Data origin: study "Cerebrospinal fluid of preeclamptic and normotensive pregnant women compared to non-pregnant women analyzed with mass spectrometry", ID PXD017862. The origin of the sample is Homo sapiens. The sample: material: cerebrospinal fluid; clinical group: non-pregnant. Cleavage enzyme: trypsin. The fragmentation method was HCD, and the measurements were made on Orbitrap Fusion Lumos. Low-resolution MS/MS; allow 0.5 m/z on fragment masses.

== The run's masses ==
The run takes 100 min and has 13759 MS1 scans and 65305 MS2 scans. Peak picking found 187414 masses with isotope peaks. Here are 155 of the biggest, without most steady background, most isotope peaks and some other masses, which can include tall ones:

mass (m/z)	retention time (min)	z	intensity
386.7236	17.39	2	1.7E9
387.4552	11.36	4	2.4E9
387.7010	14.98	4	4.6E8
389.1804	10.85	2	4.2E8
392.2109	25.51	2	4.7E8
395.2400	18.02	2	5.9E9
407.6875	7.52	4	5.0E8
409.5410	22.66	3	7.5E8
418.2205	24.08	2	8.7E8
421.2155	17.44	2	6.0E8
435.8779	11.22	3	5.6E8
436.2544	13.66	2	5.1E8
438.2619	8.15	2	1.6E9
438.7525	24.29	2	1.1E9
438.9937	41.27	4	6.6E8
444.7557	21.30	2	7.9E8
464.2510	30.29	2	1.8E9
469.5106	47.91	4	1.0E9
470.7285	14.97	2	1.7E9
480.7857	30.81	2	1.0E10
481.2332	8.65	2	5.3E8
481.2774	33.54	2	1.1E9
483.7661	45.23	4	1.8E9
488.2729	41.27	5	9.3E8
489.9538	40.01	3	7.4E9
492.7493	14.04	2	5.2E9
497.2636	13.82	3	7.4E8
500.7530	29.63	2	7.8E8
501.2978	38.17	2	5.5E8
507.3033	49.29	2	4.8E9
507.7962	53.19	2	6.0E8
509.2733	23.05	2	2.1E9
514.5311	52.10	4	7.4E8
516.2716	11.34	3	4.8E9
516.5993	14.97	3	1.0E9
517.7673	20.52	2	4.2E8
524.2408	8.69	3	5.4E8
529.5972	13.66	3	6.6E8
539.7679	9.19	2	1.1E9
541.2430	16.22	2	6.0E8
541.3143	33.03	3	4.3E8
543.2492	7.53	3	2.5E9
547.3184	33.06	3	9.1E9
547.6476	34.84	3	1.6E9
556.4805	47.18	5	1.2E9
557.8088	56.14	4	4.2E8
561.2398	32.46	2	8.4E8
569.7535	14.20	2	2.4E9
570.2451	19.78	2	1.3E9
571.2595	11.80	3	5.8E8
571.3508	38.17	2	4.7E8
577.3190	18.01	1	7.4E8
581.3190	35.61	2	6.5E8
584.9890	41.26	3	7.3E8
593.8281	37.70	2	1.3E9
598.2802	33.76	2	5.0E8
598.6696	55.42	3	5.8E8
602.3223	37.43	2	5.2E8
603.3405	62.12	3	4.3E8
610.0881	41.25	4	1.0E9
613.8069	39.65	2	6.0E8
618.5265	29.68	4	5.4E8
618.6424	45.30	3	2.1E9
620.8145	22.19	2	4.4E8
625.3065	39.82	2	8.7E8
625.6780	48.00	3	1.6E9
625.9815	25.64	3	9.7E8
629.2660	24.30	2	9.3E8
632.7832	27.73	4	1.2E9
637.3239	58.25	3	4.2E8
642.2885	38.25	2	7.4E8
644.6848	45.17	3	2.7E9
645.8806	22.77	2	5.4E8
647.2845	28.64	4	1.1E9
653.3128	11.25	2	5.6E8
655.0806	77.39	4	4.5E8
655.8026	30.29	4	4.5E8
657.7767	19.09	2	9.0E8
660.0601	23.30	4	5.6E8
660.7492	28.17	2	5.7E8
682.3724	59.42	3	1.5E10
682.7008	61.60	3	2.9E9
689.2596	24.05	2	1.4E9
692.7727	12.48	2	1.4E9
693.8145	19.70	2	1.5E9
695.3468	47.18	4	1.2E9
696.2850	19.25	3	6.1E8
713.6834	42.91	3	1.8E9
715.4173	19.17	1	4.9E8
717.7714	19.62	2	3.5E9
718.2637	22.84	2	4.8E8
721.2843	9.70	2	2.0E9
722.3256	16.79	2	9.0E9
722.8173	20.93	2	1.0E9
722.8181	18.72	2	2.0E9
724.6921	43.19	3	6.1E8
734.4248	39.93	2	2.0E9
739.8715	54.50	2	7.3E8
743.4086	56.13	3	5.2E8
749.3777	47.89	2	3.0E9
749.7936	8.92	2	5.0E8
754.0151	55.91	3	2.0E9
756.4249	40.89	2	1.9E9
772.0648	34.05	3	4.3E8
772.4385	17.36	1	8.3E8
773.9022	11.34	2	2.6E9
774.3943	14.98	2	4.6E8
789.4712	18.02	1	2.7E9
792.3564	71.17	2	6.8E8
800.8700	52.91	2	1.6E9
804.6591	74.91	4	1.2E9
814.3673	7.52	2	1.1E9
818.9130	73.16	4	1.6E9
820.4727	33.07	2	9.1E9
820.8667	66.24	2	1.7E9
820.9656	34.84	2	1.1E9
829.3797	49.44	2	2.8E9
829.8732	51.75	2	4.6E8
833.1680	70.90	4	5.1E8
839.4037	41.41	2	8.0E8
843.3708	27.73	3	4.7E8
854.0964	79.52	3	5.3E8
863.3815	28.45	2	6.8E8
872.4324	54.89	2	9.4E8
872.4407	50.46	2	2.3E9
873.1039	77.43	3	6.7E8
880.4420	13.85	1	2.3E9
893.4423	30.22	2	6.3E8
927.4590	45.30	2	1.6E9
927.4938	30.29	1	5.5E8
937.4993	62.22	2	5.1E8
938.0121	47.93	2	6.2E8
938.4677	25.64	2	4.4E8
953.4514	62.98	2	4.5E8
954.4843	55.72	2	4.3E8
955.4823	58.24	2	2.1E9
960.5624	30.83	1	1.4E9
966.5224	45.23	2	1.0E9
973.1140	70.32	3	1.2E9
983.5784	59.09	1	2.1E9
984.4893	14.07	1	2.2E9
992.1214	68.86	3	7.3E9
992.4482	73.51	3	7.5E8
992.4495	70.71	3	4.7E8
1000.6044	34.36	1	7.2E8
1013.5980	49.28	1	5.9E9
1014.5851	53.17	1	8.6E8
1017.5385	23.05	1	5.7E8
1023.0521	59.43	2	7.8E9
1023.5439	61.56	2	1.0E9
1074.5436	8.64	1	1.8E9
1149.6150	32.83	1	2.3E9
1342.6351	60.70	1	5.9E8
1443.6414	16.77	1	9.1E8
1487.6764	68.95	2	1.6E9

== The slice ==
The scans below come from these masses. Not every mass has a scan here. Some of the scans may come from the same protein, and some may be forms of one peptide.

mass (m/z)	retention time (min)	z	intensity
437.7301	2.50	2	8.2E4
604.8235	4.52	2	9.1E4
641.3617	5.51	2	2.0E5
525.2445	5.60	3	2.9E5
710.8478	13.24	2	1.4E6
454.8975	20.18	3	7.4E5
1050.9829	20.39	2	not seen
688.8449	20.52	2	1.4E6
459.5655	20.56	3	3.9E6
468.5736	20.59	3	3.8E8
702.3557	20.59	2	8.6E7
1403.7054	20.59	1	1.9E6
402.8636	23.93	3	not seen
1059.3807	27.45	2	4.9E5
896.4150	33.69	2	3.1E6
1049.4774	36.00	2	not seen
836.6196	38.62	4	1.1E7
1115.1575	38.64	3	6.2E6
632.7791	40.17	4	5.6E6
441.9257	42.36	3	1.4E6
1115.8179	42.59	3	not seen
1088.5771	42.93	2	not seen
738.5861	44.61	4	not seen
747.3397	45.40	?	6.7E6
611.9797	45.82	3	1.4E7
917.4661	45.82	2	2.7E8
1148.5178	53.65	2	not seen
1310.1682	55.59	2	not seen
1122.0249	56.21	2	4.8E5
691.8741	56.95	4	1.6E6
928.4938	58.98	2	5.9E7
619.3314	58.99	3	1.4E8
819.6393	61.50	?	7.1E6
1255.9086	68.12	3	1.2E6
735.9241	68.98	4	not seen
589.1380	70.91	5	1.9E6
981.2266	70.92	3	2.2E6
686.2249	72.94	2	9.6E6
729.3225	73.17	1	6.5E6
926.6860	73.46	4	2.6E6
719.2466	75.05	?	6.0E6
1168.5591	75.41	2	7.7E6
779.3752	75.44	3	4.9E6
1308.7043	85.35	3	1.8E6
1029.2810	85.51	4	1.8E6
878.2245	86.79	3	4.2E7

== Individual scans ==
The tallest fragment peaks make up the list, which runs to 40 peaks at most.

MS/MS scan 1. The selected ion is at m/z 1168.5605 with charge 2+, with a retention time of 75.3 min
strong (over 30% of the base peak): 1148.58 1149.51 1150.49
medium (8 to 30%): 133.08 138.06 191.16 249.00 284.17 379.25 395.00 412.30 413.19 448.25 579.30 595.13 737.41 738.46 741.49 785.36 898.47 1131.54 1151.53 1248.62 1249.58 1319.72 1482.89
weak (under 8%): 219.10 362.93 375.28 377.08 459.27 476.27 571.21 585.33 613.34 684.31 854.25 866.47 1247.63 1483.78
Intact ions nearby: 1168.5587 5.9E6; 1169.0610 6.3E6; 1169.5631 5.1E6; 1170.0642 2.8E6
Best match: AFC[+57.0215]SFQIYAVPWQ[+0.9840]GTMTLSK - 0.98
Protein: Cystatin-C (CST3, P01034)
Annotation: 191.16 a2 | 219.10 b2 | 379.25 b3 | 448.25 y4 or b4-H2O | 579.30 y5 | 585.33 a5 | 595.13 b5-H2O | 613.34 b5 | 737.41 y7 | 738.46 y7 M+1 | 741.49 b6 | 854.25 b7 | 866.47 y8 | 1131.54 y10-H2O | 1149.51 y10 | 1150.49 y10 M+1 | 1248.62 y11 | 1249.58 y11 M+1 | 1319.72 y12 | 1482.89 y13 | 1483.78 y13 M+1

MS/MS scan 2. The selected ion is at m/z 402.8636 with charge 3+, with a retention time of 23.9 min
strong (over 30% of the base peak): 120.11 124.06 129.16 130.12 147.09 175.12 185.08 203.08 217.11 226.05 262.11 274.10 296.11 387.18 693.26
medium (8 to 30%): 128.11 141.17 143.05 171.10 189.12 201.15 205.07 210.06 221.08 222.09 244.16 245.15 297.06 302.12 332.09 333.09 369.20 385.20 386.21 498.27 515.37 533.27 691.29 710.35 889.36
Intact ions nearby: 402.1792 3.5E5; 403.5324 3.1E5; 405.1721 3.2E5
Best match: LGM[+15.9949]FNIQHCK - 0.99
Protein: Alpha-1-antitrypsin (SERPINA1, P01009)
Annotation: 120.11 imm(F) | 129.16 y1-H2O | 143.05 a2 | 147.09 y1 | 171.10 b2 | 369.20 y3-H2O | 387.18 y3 | 498.27 y4-NH3 | 515.37 y4 | 889.36 y7

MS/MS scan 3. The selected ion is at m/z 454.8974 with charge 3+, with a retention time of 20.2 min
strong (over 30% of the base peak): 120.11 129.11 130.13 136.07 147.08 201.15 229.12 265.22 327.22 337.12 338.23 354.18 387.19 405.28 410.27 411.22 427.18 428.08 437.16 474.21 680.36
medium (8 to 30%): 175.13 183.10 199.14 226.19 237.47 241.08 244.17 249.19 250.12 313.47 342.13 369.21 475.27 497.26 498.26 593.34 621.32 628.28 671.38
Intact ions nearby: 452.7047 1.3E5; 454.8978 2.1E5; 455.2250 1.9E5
Compared with scan 2, this peptide measures about 156.10 Da heavier. The peaks in common include that scan's y1 and y3. Moved by the same mass: scan 2's b2 to 327.22 (b3 here).
Best match: RLGM[+15.9949]FNIQHCK - 0.99
Protein: Alpha-1-antitrypsin (SERPINA1, P01009)
Annotation: 120.11 imm(F) | 129.11 a1 or y1-H2O | 147.08 y1 | 250.12 y2 | 327.22 b3 | 369.21 y3-H2O | 387.19 y3 | 474.21 b4 | 475.27 b4 M+1 | 497.26 y4-H2O | 498.26 y4-NH3 | 621.32 b5 | 628.28 y5

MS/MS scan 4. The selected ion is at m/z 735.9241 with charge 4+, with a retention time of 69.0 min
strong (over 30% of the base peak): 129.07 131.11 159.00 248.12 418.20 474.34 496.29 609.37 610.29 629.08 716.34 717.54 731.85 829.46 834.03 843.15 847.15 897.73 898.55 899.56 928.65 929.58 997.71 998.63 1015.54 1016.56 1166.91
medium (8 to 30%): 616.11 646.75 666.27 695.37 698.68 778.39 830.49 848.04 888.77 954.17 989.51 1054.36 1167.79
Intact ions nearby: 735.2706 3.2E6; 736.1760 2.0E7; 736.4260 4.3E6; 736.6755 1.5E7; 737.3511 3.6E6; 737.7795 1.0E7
Best match: SASLHLPKLSITGTYDLKSVLGQLGITK - 0.99
Protein: Alpha-1-antitrypsin (SERPINA1, P01009)
Annotation: 129.07 y1-H2O | 131.11 a2 | 159.00 b2 | 248.12 y2 | 418.20 y4 | 474.34 b9++ | 496.29 b5 | 609.37 b6 | 610.29 b6 M+1 | 629.08 y12++ | 695.37 b14-NH3++ or b14-H2O++ | 716.34 y7 | 778.39 y22+++ | 829.46 y8 | 830.49 y8 M+1 | 834.03 b16-H2O++ | 843.15 b16++ | 847.15 y16++ | 888.77 y17-H2O++ or y17-NH3++ | 897.73 y17++ | 928.65 y9 | 929.58 y9 M+1 | 954.17 y18++ | 997.71 y19++ | 1015.54 y10 | 1054.36 y20++ | 1166.91 y22++

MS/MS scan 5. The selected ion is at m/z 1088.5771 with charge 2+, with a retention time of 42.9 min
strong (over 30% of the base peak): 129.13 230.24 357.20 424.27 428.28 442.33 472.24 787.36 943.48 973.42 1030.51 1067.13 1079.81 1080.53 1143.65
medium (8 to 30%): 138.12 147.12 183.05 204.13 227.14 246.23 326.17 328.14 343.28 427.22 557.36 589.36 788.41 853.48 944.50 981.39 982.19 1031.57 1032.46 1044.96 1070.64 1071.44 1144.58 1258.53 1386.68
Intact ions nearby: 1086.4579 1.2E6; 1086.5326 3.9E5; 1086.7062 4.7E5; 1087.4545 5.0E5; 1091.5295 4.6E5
Best match: ITKVFSNGADLSGVTEEAPLK - 0.99
Protein: Alpha-1-antitrypsin (SERPINA1, P01009)
Annotation: 129.13 y1-H2O | 147.12 y1 | 326.17 b3-NH3 | 343.28 b3 | 357.20 y3 | 424.27 b4-H2O | 428.28 y4 | 442.33 b4 | 557.36 y5 | 589.36 b5 | 787.36 y7 | 788.41 y7 M+1 | 943.48 y9 | 944.50 y9 M+1 | 981.39 y19++ | 1030.51 y10 | 1031.57 y10 M+1 | 1079.81 prec-H2O++ | 1080.53 prec-NH3++ | 1143.65 y11 | 1144.58 y11 M+1 | 1258.53 y12 | 1386.68 y14

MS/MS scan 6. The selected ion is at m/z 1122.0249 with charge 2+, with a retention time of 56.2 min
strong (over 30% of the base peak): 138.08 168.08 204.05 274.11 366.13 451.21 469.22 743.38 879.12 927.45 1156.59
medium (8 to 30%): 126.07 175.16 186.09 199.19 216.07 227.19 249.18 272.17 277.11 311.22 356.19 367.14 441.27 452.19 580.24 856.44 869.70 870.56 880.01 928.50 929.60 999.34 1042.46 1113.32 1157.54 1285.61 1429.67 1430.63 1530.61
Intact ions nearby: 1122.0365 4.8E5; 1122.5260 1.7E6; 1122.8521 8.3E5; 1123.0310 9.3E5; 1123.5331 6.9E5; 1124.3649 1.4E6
Best match: GGTLGTPQ[+0.9840]TGSENDALYEYLR - 0.95
Protein: Tetranectin (CLEC3B, P05452)
Annotation: 175.16 y1 | 216.07 b3 | 311.22 b4-H2O | 451.21 y3 | 452.19 y3 M+1 | 469.22 b6-H2O | 580.24 y4 | 743.38 y5 | 856.44 y6 | 879.12 y15++ | 927.45 y7 | 928.50 y7 M+1 | 1042.46 y8 | 1113.32 prec-H2O++ | 1156.59 y9 | 1157.54 y9 M+1 | 1285.61 y10 | 1429.67 y12 | 1430.63 y12 M+1 | 1530.61 y13

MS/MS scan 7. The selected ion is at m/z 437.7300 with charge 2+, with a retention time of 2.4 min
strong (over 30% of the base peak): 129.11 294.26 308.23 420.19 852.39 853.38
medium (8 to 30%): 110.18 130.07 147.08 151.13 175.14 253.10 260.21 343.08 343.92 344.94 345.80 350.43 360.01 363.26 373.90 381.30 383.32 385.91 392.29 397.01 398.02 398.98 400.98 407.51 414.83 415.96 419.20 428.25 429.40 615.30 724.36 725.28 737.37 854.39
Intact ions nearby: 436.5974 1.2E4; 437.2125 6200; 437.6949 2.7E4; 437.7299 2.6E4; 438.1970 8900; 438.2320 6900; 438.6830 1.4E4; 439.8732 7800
Best match: HDQPHLK - 0.99
Protein: Cystatin-C (CST3, P01034)
Annotation: 129.11 y1-H2O | 147.08 y1 | 253.10 b2 | 260.21 y2 | 308.23 b5++ | 381.30 b3 | 615.30 b5 | 737.37 y6

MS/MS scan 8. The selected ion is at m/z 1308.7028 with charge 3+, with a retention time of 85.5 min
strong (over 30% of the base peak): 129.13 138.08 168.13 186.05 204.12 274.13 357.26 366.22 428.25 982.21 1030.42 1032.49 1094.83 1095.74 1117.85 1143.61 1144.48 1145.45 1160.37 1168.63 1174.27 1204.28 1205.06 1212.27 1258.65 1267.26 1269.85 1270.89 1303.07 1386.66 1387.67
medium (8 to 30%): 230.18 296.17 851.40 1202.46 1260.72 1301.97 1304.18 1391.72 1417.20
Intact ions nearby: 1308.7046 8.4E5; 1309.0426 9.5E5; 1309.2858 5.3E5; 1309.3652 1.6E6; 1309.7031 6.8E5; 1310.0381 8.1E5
Best match: LSITGTYDLKSVLGQLGITKVFSN[+0.9840]GADLSGVTEEAPLK isolated at M+1 - 0.75; else LSITGTYDLKSVLGQ[+0.9840]LGITKVFSN[+0.9840]GADLSGVTEEAPLK - 0.10
The extra dalton could be deamidation or an isotope peak.
Protein: Alpha-1-antitrypsin (SERPINA1, P01009)
Annotation (top candidate): 129.13 y1-H2O | 296.17 b3-H2O | 357.26 y3 | 428.25 y4 | 851.40 b8 | 982.21 y19++ | 1030.42 y10 | 1032.49 y20++ | 1094.83 b21++ | 1117.85 y22++ or y32+++ | 1143.61 y11 | 1168.63 b22++ | 1174.27 y23++ | 1202.46 b23-H2O++ | 1204.28 y35+++ | 1258.65 y12 | 1386.66 y14 | 1387.67 y14 M+1 | 1391.72 b13

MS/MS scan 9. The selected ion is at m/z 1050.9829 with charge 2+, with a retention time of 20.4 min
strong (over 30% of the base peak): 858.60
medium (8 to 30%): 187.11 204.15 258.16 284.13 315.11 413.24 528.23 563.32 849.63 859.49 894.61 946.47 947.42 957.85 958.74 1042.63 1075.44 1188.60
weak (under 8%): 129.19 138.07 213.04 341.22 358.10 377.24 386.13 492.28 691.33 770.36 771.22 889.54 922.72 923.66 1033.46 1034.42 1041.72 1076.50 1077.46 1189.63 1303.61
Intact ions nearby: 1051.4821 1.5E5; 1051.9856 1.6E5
Best match: GEAGAPGEEDIQ[+0.9840]GPTKADTEK - 0.98
Protein: Secretogranin-1 (CHGB, P05060)
Annotation: 129.19 y1-H2O | 187.11 b2 | 258.16 b3 or y2-H2O | 315.11 b4 | 358.10 a5 | 377.24 y3 | 386.13 b5 | 492.28 y4 | 563.32 y5 | 691.33 y6 | 770.36 a9 | 849.63 y16-H2O++ | 858.60 y16++ | 889.54 y8 | 922.72 y18++ | 946.47 y9 | 947.42 y9 M+1 | 957.85 y19++ | 1075.44 y10 | 1076.50 y10 M+1 | 1188.60 y11 | 1189.63 y11 M+1 | 1303.61 y12

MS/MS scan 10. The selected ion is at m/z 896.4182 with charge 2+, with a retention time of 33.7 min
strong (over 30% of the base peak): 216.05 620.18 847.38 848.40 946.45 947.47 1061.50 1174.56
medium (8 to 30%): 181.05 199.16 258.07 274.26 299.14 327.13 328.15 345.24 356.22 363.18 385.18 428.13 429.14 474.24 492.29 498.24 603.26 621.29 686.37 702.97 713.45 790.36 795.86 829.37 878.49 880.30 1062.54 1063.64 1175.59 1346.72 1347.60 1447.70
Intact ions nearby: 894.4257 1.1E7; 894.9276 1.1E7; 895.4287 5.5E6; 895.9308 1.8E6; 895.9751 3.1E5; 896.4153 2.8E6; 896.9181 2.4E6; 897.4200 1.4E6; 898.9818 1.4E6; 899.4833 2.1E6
Best match: SQETGDLDVGGLQETDK - 0.99
Protein: Fibulin-1 (FBLN1, P23142)
Annotation: 199.16 b2-NH3 | 216.05 b2 | 327.13 b3-H2O | 328.15 b3-NH3 | 345.24 b3 or y3-H2O | 363.18 y3 | 428.13 b4-H2O | 429.14 b4-NH3 | 474.24 y4-H2O or y9++ | 492.29 y4 | 603.26 y5-NH3 | 620.18 y5 | 621.29 y5 M+1 | 790.36 y7 | 829.37 y8-H2O or b8-NH3 | 847.38 y8 | 848.40 y8 M+1 | 946.45 y9 | 1061.50 y10 | 1062.54 y10 M+1 | 1174.56 y11 | 1175.59 y11 M+1 | 1346.72 y13 | 1347.60 y13 M+1 | 1447.70 y14

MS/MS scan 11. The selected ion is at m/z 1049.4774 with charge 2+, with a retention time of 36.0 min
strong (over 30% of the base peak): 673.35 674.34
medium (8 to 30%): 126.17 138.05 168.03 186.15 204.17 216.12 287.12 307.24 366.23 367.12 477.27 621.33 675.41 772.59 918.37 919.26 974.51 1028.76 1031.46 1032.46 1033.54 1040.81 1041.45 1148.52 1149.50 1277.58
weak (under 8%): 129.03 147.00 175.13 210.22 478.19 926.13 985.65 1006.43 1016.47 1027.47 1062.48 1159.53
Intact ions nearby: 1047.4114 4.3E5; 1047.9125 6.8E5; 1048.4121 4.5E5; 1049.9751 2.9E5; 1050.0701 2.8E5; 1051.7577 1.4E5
Best match: SQASSC[+57.0215]SLQ[+0.9840]SSDSVPVGLC[+57.0215]K - 0.85
Protein: Fetuin-B (FETUB, Q9UGM5)
Annotation: 129.03 y1-H2O | 147.00 y1 | 216.12 b2 | 287.12 b3 | 307.24 y2 | 477.27 y4 | 478.19 y4 M+1 | 621.33 b6 | 673.35 y6 | 674.34 y6 M+1 | 772.59 y7 | 974.51 y9 | 1006.43 y19++ | 1040.81 prec-H2O++ | 1041.45 prec-NH3++ | 1148.52 y11 | 1149.50 y11 M+1 | 1277.58 y12

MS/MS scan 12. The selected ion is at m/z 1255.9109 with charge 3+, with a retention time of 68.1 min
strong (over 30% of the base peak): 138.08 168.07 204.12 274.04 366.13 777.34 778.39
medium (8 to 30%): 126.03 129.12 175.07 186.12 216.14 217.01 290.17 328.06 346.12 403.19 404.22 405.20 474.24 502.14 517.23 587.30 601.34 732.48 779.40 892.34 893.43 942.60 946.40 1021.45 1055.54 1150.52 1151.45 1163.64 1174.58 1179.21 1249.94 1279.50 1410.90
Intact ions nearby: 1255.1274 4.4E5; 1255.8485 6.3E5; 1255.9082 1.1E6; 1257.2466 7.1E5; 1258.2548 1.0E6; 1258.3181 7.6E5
Best match: SQ[+0.9840]ETGDLDVGGLQETDKIIEVEEEQ[+0.9840]EDPYLNDR - 0.75; else SQETGDLDVGGLQETDKIIEVEEEQ[+0.9840]EDPYLNDR isolated at M+1 - 0.10
Protein: Fibulin-1 (FBLN1, P23142), if the peptide is right
Annotation (top candidate): 175.07 y1 | 217.01 b2 | 290.17 y2 | 328.06 b3-H2O | 346.12 b3 | 404.22 y3 | 502.14 b10++ or y8-H2O++ | 517.23 y4 | 587.30 b12++ | 777.34 y6 | 778.39 y6 M+1 | 892.34 y7 | 946.40 b9 | 1021.45 y8 | 1150.52 y9 | 1151.45 y9 M+1 | 1249.94 prec-H2O+++ | 1279.50 y10 | 1410.90 y24++

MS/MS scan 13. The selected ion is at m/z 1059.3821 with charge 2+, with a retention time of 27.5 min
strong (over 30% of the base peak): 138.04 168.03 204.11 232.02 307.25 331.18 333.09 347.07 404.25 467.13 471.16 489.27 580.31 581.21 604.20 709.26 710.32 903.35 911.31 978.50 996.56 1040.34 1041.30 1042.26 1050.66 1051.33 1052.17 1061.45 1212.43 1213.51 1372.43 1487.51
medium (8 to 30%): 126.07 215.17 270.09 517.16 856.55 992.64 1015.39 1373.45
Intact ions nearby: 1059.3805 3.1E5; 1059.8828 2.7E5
Best match: AC[+57.0215]DGINDC[+57.0215]GDQ[+0.9840]SDELC[+57.0215]C[+57.0215]K - 0.98
Protein: Complement factor I (CFI, P05156)
Annotation: 204.11 a2 | 232.02 b2 | 307.25 y2 | 347.07 b3 | 467.13 y3 | 517.16 b5 | 580.31 y4 | 581.21 y4 M+1 | 709.26 y5 | 911.31 y7 | 1040.34 y8 | 1041.30 y8 M+1 | 1050.66 prec-H2O++ | 1051.33 prec-NH3++ | 1212.43 y10 | 1213.51 y10 M+1 | 1372.43 y11 | 1373.45 y11 M+1 | 1487.51 y12

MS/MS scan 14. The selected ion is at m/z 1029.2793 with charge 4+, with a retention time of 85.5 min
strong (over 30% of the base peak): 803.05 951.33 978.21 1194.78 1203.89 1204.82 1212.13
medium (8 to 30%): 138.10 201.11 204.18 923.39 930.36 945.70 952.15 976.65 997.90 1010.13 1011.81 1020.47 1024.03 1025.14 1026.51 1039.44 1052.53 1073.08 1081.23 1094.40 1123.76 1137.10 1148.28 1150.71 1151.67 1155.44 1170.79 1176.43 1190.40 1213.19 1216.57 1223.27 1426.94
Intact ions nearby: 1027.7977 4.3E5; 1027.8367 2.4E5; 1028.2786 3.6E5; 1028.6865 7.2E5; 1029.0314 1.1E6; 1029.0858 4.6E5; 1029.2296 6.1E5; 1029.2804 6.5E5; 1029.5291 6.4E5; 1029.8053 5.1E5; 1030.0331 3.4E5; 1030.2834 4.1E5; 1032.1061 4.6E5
Best match: no peptide assigned

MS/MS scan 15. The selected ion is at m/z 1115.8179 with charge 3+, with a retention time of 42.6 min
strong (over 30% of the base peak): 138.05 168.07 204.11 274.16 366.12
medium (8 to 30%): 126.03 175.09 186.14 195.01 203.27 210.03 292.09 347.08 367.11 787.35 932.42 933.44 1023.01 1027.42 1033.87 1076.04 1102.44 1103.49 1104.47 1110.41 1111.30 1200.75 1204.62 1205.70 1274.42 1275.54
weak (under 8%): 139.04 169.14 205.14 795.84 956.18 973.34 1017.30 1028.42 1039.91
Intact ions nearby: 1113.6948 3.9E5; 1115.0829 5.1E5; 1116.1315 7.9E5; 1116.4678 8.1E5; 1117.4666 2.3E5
Best match: no confident match

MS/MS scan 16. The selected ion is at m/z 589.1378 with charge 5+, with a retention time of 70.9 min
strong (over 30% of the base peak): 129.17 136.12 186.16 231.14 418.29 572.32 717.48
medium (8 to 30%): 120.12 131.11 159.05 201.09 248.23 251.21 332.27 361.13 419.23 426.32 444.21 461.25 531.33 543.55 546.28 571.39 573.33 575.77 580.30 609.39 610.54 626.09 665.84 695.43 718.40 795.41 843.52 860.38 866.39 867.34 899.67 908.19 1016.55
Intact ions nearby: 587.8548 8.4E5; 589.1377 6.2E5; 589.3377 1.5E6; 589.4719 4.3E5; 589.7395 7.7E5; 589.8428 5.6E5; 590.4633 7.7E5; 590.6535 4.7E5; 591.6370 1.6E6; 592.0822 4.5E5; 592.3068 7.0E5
Relative to scan 4, the neutral mass is about 0.99 Da heavier. Recurring here: scan 4's b2, b6, y2 and y4.
Best match: SASLHLPKLSITGTYDLKSVLGQ[+0.9840]LGITK - 0.85
Protein: Alpha-1-antitrypsin (SERPINA1, P01009)
Annotation: 129.17 y1-H2O | 131.11 a2 | 136.12 imm(Y) | 159.05 b2 | 231.14 y2-NH3 | 248.23 y2 | 418.29 y4 | 419.23 y4 M+1 | 531.33 y5 | 609.39 b6 | 665.84 y19+++ or b19-H2O+++ | 717.48 y7 | 718.40 y7 M+1 | 899.67 b17++ or y25+++ | 1016.55 y10

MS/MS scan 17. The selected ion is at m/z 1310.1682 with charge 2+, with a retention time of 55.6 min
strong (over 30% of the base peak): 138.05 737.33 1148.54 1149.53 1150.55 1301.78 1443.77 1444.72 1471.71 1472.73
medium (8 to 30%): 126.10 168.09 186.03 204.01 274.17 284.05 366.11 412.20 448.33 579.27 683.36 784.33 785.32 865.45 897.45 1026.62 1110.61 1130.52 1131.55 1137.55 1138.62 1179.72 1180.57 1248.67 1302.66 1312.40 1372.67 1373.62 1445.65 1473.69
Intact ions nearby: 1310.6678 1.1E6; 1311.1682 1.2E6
Best match: RKAFC[+57.0215]SFQIYAVPWQGTMTLSK - 0.90
Protein: Cystatin-C (CST3, P01034)
Annotation: 448.33 y4 | 579.27 y5 | 737.33 y7 | 865.45 y8 | 897.45 b7 | 1110.61 a9 | 1130.52 y10-H2O | 1138.62 b9 | 1148.54 y10 | 1149.53 y10 M+1 | 1372.67 b11 | 1373.62 b11 M+1 | 1443.77 a12 | 1471.71 b12 | 1472.73 b12 M+1

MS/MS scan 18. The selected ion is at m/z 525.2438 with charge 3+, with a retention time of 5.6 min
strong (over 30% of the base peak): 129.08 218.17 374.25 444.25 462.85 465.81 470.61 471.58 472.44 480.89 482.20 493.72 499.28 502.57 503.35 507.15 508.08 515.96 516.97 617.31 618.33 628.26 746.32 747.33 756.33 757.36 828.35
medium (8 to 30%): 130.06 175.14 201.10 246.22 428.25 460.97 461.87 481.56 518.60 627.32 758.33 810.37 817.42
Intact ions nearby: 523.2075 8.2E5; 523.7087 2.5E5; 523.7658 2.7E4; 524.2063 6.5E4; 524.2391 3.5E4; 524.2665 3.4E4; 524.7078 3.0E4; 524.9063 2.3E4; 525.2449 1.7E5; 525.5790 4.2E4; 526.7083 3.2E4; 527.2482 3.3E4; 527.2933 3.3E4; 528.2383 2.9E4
Best match: ARAEAQ[+0.9840]EAEDQQAR - 0.80; else ARAEAQEAEDQ[+0.9840]QAR - 0.05
The fragments leave the site open.
Protein: ProSAAS (PCSK1N, Q9UHG2)
Annotation (top candidate): 175.14 y1 | 246.22 y2 | 374.25 y3 | 428.25 b4 | 499.28 b5 | 617.31 y5 | 628.26 b6 | 746.32 y6 | 757.36 b7 | 758.33 b7 M+1 | 810.37 b8-H2O | 817.42 y7 | 828.35 b8

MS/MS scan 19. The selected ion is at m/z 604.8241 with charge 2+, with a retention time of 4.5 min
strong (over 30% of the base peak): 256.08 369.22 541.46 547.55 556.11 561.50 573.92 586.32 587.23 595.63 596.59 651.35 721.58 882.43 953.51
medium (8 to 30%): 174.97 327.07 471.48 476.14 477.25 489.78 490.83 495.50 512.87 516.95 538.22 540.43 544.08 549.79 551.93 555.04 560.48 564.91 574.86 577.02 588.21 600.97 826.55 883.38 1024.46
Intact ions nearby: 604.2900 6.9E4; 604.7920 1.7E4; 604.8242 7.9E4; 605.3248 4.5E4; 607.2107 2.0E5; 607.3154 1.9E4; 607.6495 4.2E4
Best match: SPAAGSSPGKPPR - 0.99
Protein: Cystatin-C (CST3, P01034)
Annotation: 174.97 y1 | 256.08 b3 | 327.07 b4 | 369.22 y3 | 477.25 y10++ | 512.87 y11++ | 561.50 y12++ | 595.63 prec-H2O++ | 651.35 y6 | 882.43 y9 | 883.38 y9 M+1 | 953.51 y10 | 1024.46 y11

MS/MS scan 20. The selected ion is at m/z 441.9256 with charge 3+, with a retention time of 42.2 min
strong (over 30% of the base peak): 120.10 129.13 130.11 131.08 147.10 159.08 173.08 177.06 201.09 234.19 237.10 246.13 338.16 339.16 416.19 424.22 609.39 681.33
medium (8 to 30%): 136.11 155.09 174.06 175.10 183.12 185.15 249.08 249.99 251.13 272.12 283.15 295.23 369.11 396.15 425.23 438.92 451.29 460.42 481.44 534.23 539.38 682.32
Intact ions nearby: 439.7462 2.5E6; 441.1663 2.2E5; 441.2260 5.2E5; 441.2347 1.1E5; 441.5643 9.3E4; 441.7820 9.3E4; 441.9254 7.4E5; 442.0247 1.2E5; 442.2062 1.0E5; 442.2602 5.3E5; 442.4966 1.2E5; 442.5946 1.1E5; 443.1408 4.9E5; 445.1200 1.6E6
Best match: SASLHLPKLSITG - 0.40
Protein: Alpha-1-antitrypsin (SERPINA1, P01009), if the peptide is right
Annotation: 131.08 a2 | 159.08 b2 | 177.06 y2 | 246.13 b3 | 272.12 y3-H2O | 609.39 b6

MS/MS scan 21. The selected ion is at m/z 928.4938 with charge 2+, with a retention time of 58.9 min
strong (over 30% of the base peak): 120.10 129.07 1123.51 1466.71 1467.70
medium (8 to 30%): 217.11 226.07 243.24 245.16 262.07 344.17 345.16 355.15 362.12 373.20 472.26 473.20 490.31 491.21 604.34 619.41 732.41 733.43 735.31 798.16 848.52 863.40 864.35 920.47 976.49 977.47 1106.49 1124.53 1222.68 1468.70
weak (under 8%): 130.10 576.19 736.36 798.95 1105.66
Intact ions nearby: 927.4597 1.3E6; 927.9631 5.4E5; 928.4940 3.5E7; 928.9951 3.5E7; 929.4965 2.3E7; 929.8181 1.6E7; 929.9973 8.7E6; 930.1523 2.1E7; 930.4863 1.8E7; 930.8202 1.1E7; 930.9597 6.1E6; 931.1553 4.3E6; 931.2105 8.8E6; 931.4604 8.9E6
Best match: FNKPFVFLMIEQNTK - 0.99
Protein: Alpha-1-antitrypsin (SERPINA1, P01009)
Annotation: 129.07 y1-H2O | 245.16 b2-NH3 | 262.07 b2 | 344.17 y3-H2O | 362.12 y3 or a3 | 373.20 b3-NH3 | 472.26 y4-H2O | 473.20 y4-NH3 | 490.31 y4 | 619.41 y5 or b10++ | 732.41 y6 | 798.16 y13++ | 863.40 y7 | 864.35 y7 M+1 | 920.47 prec-NH3++ | 976.49 y8 | 977.47 y8 M+1 | 1105.66 y9-H2O | 1106.49 y9-NH3 or b9-H2O | 1123.51 y9 | 1222.68 y10 | 1466.71 y12 | 1467.70 y12 M+1

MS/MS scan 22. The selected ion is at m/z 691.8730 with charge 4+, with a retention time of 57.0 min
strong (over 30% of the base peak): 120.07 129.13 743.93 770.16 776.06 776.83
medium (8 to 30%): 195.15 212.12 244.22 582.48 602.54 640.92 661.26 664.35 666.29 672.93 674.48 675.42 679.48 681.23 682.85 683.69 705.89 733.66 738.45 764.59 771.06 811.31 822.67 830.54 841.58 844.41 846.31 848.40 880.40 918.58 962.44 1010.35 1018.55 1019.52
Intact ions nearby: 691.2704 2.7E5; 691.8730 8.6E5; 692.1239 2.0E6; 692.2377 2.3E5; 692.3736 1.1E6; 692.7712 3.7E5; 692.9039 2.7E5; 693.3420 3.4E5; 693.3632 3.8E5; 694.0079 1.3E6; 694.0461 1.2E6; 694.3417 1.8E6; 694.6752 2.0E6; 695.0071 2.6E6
Best match: NPNLPPETVDSLKNILTSNN[+0.9840]IDVKK - 0.35; else NPNLPPETVDSLKNILTSN[+0.9840]NIDVKK - 0.15; else NPN[+0.9840]LPPETVDSLKNILTSNNIDVKK - 0.15; else NPNLPPETVDSLKN[+0.9840]ILTSNNIDVKK - 0.10
The fragments leave the site open.
Protein: Apolipoprotein D (APOD, P05090), if the peptide is right
Annotation (top candidate): 129.13 y1-H2O | 195.15 b2-NH3 | 212.12 b2 | 602.54 y5 | 743.93 y20+++ | 776.06 y21+++ | 844.41 y15++ | 918.58 y8 | 962.44 b9

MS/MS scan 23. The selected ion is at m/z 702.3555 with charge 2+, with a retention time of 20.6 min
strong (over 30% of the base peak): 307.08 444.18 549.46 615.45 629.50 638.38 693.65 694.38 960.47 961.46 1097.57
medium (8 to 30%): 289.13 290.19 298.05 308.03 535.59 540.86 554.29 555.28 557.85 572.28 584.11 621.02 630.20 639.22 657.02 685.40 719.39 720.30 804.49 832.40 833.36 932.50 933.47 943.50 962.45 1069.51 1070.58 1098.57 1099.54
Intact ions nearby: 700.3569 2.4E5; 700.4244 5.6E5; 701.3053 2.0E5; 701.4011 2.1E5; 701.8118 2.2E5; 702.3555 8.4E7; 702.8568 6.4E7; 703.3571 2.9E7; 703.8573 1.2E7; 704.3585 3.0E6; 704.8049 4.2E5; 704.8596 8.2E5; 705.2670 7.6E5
Best match: RLGMFNIQHC[+57.0215]K - 0.99
Protein: Alpha-1-antitrypsin (SERPINA1, P01009)
Annotation: 289.13 y2-H2O | 307.08 y2 | 444.18 y3 | 549.46 b9++ | 554.29 y4-H2O | 572.28 y4 | 629.50 b10++ | 685.40 y5 | 693.65 prec-H2O++ | 719.39 b6 | 720.30 b6 M+1 | 832.40 b7 | 932.50 a8 | 943.50 b8-NH3 | 960.47 b8 | 961.46 b8 M+1 | 1069.51 a9 | 1097.57 b9 | 1098.57 b9 M+1

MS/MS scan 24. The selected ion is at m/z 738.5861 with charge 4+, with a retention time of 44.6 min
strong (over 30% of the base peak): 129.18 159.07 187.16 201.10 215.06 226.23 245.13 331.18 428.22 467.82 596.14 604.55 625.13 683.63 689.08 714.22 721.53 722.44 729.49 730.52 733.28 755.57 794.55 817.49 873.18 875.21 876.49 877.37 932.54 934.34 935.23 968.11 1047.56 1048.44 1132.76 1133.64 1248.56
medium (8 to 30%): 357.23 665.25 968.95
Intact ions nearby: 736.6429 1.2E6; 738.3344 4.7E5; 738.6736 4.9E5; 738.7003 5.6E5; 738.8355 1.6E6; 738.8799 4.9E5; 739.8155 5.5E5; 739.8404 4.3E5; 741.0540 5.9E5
Best match: none found

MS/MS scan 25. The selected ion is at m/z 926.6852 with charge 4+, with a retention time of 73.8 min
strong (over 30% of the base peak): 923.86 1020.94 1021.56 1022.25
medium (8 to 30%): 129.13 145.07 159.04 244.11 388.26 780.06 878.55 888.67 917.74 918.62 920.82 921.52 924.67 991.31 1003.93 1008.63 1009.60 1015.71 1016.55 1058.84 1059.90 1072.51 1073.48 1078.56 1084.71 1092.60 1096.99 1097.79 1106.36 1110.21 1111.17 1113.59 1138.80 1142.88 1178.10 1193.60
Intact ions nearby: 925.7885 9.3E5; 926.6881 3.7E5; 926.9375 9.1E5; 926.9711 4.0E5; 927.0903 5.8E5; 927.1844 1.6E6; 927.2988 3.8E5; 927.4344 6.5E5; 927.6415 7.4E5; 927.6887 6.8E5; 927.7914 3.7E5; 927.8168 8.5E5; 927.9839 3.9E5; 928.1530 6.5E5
Best match: unknown

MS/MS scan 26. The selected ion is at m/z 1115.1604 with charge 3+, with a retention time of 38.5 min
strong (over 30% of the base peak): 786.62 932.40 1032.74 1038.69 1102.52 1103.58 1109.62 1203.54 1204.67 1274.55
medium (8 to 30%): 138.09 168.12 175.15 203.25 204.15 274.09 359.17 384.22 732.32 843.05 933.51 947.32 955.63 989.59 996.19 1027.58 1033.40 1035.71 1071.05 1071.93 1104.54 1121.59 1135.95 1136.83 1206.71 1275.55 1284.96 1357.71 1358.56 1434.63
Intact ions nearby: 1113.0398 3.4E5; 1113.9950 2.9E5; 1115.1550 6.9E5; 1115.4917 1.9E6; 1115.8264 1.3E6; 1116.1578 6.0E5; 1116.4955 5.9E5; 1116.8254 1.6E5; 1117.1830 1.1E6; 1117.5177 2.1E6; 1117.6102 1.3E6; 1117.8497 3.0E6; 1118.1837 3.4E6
Best match: MVQEQC[+57.0215]C[+57.0215]HSQLEELHC[+57.0215]ATGISLANEQDR - 0.99
Protein: Fibulin-1 (FBLN1, P23142)
Annotation: 175.15 y1 | 274.09 y4++ | 359.17 b3 | 732.32 y6 | 786.62 y14++ | 843.05 y15++ | 932.40 y8 | 933.51 y8 M+1 | 955.63 b15++ | 1035.71 b16++ | 1038.69 y26+++ | 1071.05 b17++ | 1102.52 y10 | 1103.58 y10 M+1 | 1121.59 b18++ | 1135.95 y20++ | 1203.54 y11 | 1204.67 y21++ | 1206.71 b20++ | 1274.55 y12 | 1275.55 y12 M+1 | 1284.96 y22++ | 1434.63 y13

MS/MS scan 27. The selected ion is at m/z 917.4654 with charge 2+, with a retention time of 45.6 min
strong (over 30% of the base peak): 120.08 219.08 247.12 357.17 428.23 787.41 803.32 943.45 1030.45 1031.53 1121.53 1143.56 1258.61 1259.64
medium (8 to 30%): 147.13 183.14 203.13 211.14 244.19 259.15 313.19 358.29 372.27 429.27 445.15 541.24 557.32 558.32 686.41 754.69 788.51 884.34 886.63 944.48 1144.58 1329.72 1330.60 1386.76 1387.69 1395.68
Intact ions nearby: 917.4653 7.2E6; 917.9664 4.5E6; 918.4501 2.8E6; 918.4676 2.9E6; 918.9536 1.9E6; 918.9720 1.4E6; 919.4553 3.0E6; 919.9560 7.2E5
Against scan 5, this peptide measures about 342.22 Da lighter. Recurring here: that scan's y4, y5, y7, y9, y10, y11, y12 and y14. Shifted by that mass: scan 5's b5 to 247.12 (b2 here).
Best match: VFSNGADLSGVTEEAPLK - 0.99
Protein: Alpha-1-antitrypsin (SERPINA1, P01009)
Annotation: 120.08 imm(F) | 147.13 y1 | 219.08 a2 | 247.12 b2 | 357.17 y3 | 358.29 y3 M+1 | 428.23 y4 | 429.27 y4 M+1 | 557.32 y5 | 558.32 b6-H2O | 686.41 y6 | 787.41 y7 | 788.51 y7 M+1 | 886.63 y8 | 943.45 y9 | 944.48 y9 M+1 | 1030.45 y10 | 1031.53 y10 M+1 | 1143.56 y11 | 1144.58 y11 M+1 | 1258.61 y12 | 1259.64 y12 M+1 | 1329.72 y13 | 1330.60 y13 M+1 | 1386.76 y14 | 1387.69 y14 M+1

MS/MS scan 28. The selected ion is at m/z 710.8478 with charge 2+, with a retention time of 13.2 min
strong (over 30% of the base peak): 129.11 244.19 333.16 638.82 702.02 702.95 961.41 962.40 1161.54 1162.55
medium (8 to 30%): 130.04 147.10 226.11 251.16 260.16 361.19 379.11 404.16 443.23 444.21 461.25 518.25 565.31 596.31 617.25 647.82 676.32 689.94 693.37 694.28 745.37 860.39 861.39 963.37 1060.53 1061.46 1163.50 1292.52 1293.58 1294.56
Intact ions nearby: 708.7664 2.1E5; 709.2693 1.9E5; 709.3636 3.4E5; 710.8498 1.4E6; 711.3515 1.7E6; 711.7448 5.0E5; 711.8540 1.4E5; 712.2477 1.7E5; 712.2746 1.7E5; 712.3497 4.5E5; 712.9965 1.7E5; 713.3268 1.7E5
Best match: KMTVTDQVNC[+57.0215]PK - 0.99
Protein: Apolipoprotein D (APOD, P05090)
Annotation: 129.11 y1-H2O | 147.10 y1 | 226.11 y2-H2O | 244.19 y2 | 260.16 b2 | 333.16 a3 | 361.19 b3 | 404.16 y3 | 443.23 b4-NH3 | 518.25 y4 | 617.25 y5 | 676.32 b6 | 702.02 prec-H2O++ | 745.37 y6 | 860.39 y7 | 861.39 y7 M+1 | 961.41 y8 | 962.40 y8 M+1 | 1060.53 y9 | 1061.46 y9 M+1 | 1161.54 y10 | 1162.55 y10 M+1 | 1292.52 y11 | 1293.58 y11 M+1

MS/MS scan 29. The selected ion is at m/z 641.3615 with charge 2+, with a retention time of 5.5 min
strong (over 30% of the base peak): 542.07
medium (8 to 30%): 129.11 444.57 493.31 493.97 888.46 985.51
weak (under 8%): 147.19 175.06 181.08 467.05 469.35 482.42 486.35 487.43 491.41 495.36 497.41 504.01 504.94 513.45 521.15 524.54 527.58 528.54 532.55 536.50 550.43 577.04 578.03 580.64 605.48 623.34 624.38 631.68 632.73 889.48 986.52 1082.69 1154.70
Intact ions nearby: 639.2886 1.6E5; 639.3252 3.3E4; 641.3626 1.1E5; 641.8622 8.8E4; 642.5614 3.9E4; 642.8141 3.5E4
Best match: KAPPPSGASQTIK - 0.99
Protein: Proteoglycan 4 (PRG4, Q92954)
Annotation: 129.11 y1-H2O | 147.19 y1 | 444.57 y9++ | 491.41 b5 | 493.31 y10++ | 542.07 y11++ | 888.46 y9 | 889.48 y9 M+1 | 985.51 y10 | 986.52 y10 M+1 | 1082.69 y11

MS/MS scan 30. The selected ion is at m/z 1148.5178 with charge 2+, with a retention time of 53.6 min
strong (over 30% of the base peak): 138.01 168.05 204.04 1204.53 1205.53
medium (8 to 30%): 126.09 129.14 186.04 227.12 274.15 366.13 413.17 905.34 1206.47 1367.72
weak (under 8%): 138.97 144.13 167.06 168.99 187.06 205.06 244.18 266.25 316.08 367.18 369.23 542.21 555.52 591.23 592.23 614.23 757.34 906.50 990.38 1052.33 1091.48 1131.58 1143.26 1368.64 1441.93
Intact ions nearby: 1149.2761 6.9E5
Best match: ADEPQ[+0.9840]WSLYPSDSQVSEEVK isolated at M+1 - 0.80
Protein: Secretogranin-1 (CHGB, P05060), if the peptide is right
Annotation: 129.14 y1-H2O | 187.06 b2 | 316.08 b3 | 413.17 b4 | 542.21 b5 | 591.23 y5 | 905.34 y8 | 906.50 y8 M+1 | 990.38 y17++ | 1091.48 b9 | 1204.53 y11 | 1205.53 y11 M+1 | 1367.72 y12 | 1368.64 y12 M+1

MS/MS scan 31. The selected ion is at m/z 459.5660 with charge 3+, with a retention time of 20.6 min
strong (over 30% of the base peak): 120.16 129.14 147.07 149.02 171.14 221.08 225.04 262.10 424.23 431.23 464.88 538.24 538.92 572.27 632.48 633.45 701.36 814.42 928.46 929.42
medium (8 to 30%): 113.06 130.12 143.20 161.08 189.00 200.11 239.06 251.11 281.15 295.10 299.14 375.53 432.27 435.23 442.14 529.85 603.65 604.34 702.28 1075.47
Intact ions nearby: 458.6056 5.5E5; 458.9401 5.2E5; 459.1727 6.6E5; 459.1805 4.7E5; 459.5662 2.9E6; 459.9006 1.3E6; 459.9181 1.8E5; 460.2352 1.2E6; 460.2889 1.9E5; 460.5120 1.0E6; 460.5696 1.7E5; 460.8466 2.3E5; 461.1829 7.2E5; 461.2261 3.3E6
Best match: LGMFNIQ[+0.9840]HC[+57.0215]KK - 0.99
Protein: Alpha-1-antitrypsin (SERPINA1, P01009)
Annotation: 120.16 imm(F) | 129.14 y1-H2O | 143.20 a2 | 147.07 y1 | 171.14 b2 | 431.23 b4-H2O | 432.27 b4-H2O M+1 | 435.23 y3 | 464.88 y7++ | 538.24 y8++ | 572.27 y4 | 603.65 y9++ | 632.48 y10++ | 701.36 y5 | 702.28 y5 M+1 | 814.42 y6 | 928.46 y7 | 1075.47 y8

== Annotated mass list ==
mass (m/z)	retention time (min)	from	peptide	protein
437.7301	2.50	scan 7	HDQPHLK	CST3
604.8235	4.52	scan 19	SPAAGSSPGKPPR	CST3
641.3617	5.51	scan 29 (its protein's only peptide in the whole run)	KAPPPSGASQTIK	PRG4 (rests on one peptide)
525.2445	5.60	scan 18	ARAEAQ[+0.9840]EAEDQQAR (site uncertain)	PCSK1N
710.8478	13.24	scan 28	KMTVTDQVNC[+57.0215]PK	APOD
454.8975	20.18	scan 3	RLGM[+15.9949]FNIQHCK	SERPINA1
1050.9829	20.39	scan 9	GEAGAPGEEDIQ[+0.9840]GPTKADTEK	CHGB
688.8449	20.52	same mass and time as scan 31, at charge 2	LGMFNIQ[+0.9840]HC[+57.0215]KK	SERPINA1
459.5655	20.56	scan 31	LGMFNIQ[+0.9840]HC[+57.0215]KK	SERPINA1
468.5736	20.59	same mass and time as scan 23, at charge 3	RLGMFNIQHC[+57.0215]K	SERPINA1
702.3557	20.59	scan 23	RLGMFNIQHC[+57.0215]K	SERPINA1
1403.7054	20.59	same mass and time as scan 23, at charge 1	RLGMFNIQHC[+57.0215]K	SERPINA1
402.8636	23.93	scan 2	LGM[+15.9949]FNIQHCK	SERPINA1
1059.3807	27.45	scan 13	AC[+57.0215]DGINDC[+57.0215]GDQ[+0.9840]SDELC[+57.0215]C[+57.0215]K	CFI
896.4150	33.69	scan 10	SQETGDLDVGGLQETDK	FBLN1
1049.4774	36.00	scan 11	SQASSC[+57.0215]SLQ[+0.9840]SSDSVPVGLC[+57.0215]K	FETUB
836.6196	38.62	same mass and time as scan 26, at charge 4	MVQEQC[+57.0215]C[+57.0215]HSQLEELHC[+57.0215]ATGISLANEQDR	FBLN1
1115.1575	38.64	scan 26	MVQEQC[+57.0215]C[+57.0215]HSQLEELHC[+57.0215]ATGISLANEQDR	FBLN1
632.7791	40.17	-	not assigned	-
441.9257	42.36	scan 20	SASLHLPKLSITG (only a guess)	SERPINA1, if the peptide is right
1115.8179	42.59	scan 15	not assigned	-
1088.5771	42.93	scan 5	ITKVFSNGADLSGVTEEAPLK	SERPINA1
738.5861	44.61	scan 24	not assigned	-
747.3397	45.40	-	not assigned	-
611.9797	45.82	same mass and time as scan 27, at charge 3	VFSNGADLSGVTEEAPLK	SERPINA1
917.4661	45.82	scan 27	VFSNGADLSGVTEEAPLK	SERPINA1
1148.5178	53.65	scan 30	ADEPQ[+0.9840]WSLYPSDSQVSEEVK isolated at M+1 (uncertain)	CHGB, if the peptide is right
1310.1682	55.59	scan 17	RKAFC[+57.0215]SFQIYAVPWQGTMTLSK	CST3
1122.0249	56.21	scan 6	GGTLGTPQ[+0.9840]TGSENDALYEYLR	CLEC3B
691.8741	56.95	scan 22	NPNLPPETVDSLKNILTSNN[+0.9840]IDVKK (only a guess)	APOD, if the peptide is right
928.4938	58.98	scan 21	FNKPFVFLMIEQNTK	SERPINA1
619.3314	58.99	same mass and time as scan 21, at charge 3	FNKPFVFLMIEQNTK	SERPINA1
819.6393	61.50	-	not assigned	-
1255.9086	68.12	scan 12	SQ[+0.9840]ETGDLDVGGLQETDKIIEVEEEQ[+0.9840]EDPYLNDR (uncertain)	FBLN1, if the peptide is right
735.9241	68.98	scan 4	SASLHLPKLSITGTYDLKSVLGQLGITK	SERPINA1
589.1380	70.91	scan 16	SASLHLPKLSITGTYDLKSVLGQ[+0.9840]LGITK	SERPINA1
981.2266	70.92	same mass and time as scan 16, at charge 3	SASLHLPKLSITGTYDLKSVLGQ[+0.9840]LGITK	SERPINA1
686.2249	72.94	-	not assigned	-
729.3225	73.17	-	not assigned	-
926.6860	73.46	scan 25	not assigned	-
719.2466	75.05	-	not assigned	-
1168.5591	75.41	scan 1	AFC[+57.0215]SFQIYAVPWQ[+0.9840]GTMTLSK	CST3
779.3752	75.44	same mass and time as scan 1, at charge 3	AFC[+57.0215]SFQIYAVPWQ[+0.9840]GTMTLSK	CST3
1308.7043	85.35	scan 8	LSITGTYDLKSVLGQLGITKVFSN[+0.9840]GADLSGVTEEAPLK isolated at M+1 (uncertain)	SERPINA1
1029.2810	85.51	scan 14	not assigned	-
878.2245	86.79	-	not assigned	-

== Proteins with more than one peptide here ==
- Scans 1, 7, 17 and 19: 4 peptides of Cystatin-C (CST3, P01034). These scans cover residues 22-34 and 112-140 of its 146 residues.
- Scans 2, 3, 4, 5, 8, 16, 21, 23, 27 and 31: 8 peptides of Alpha-1-antitrypsin (SERPINA1, P01009). These scans cover residues 247-258, 307-352 and 390-404 of its 418 residues. Scan 20 may belong here too.
- Scans 10 and 26: 2 peptides of Fibulin-1 (FBLN1, P23142). These scans cover residues 63-90 and 147-163 of its 703 residues. Scan 12 may belong here too.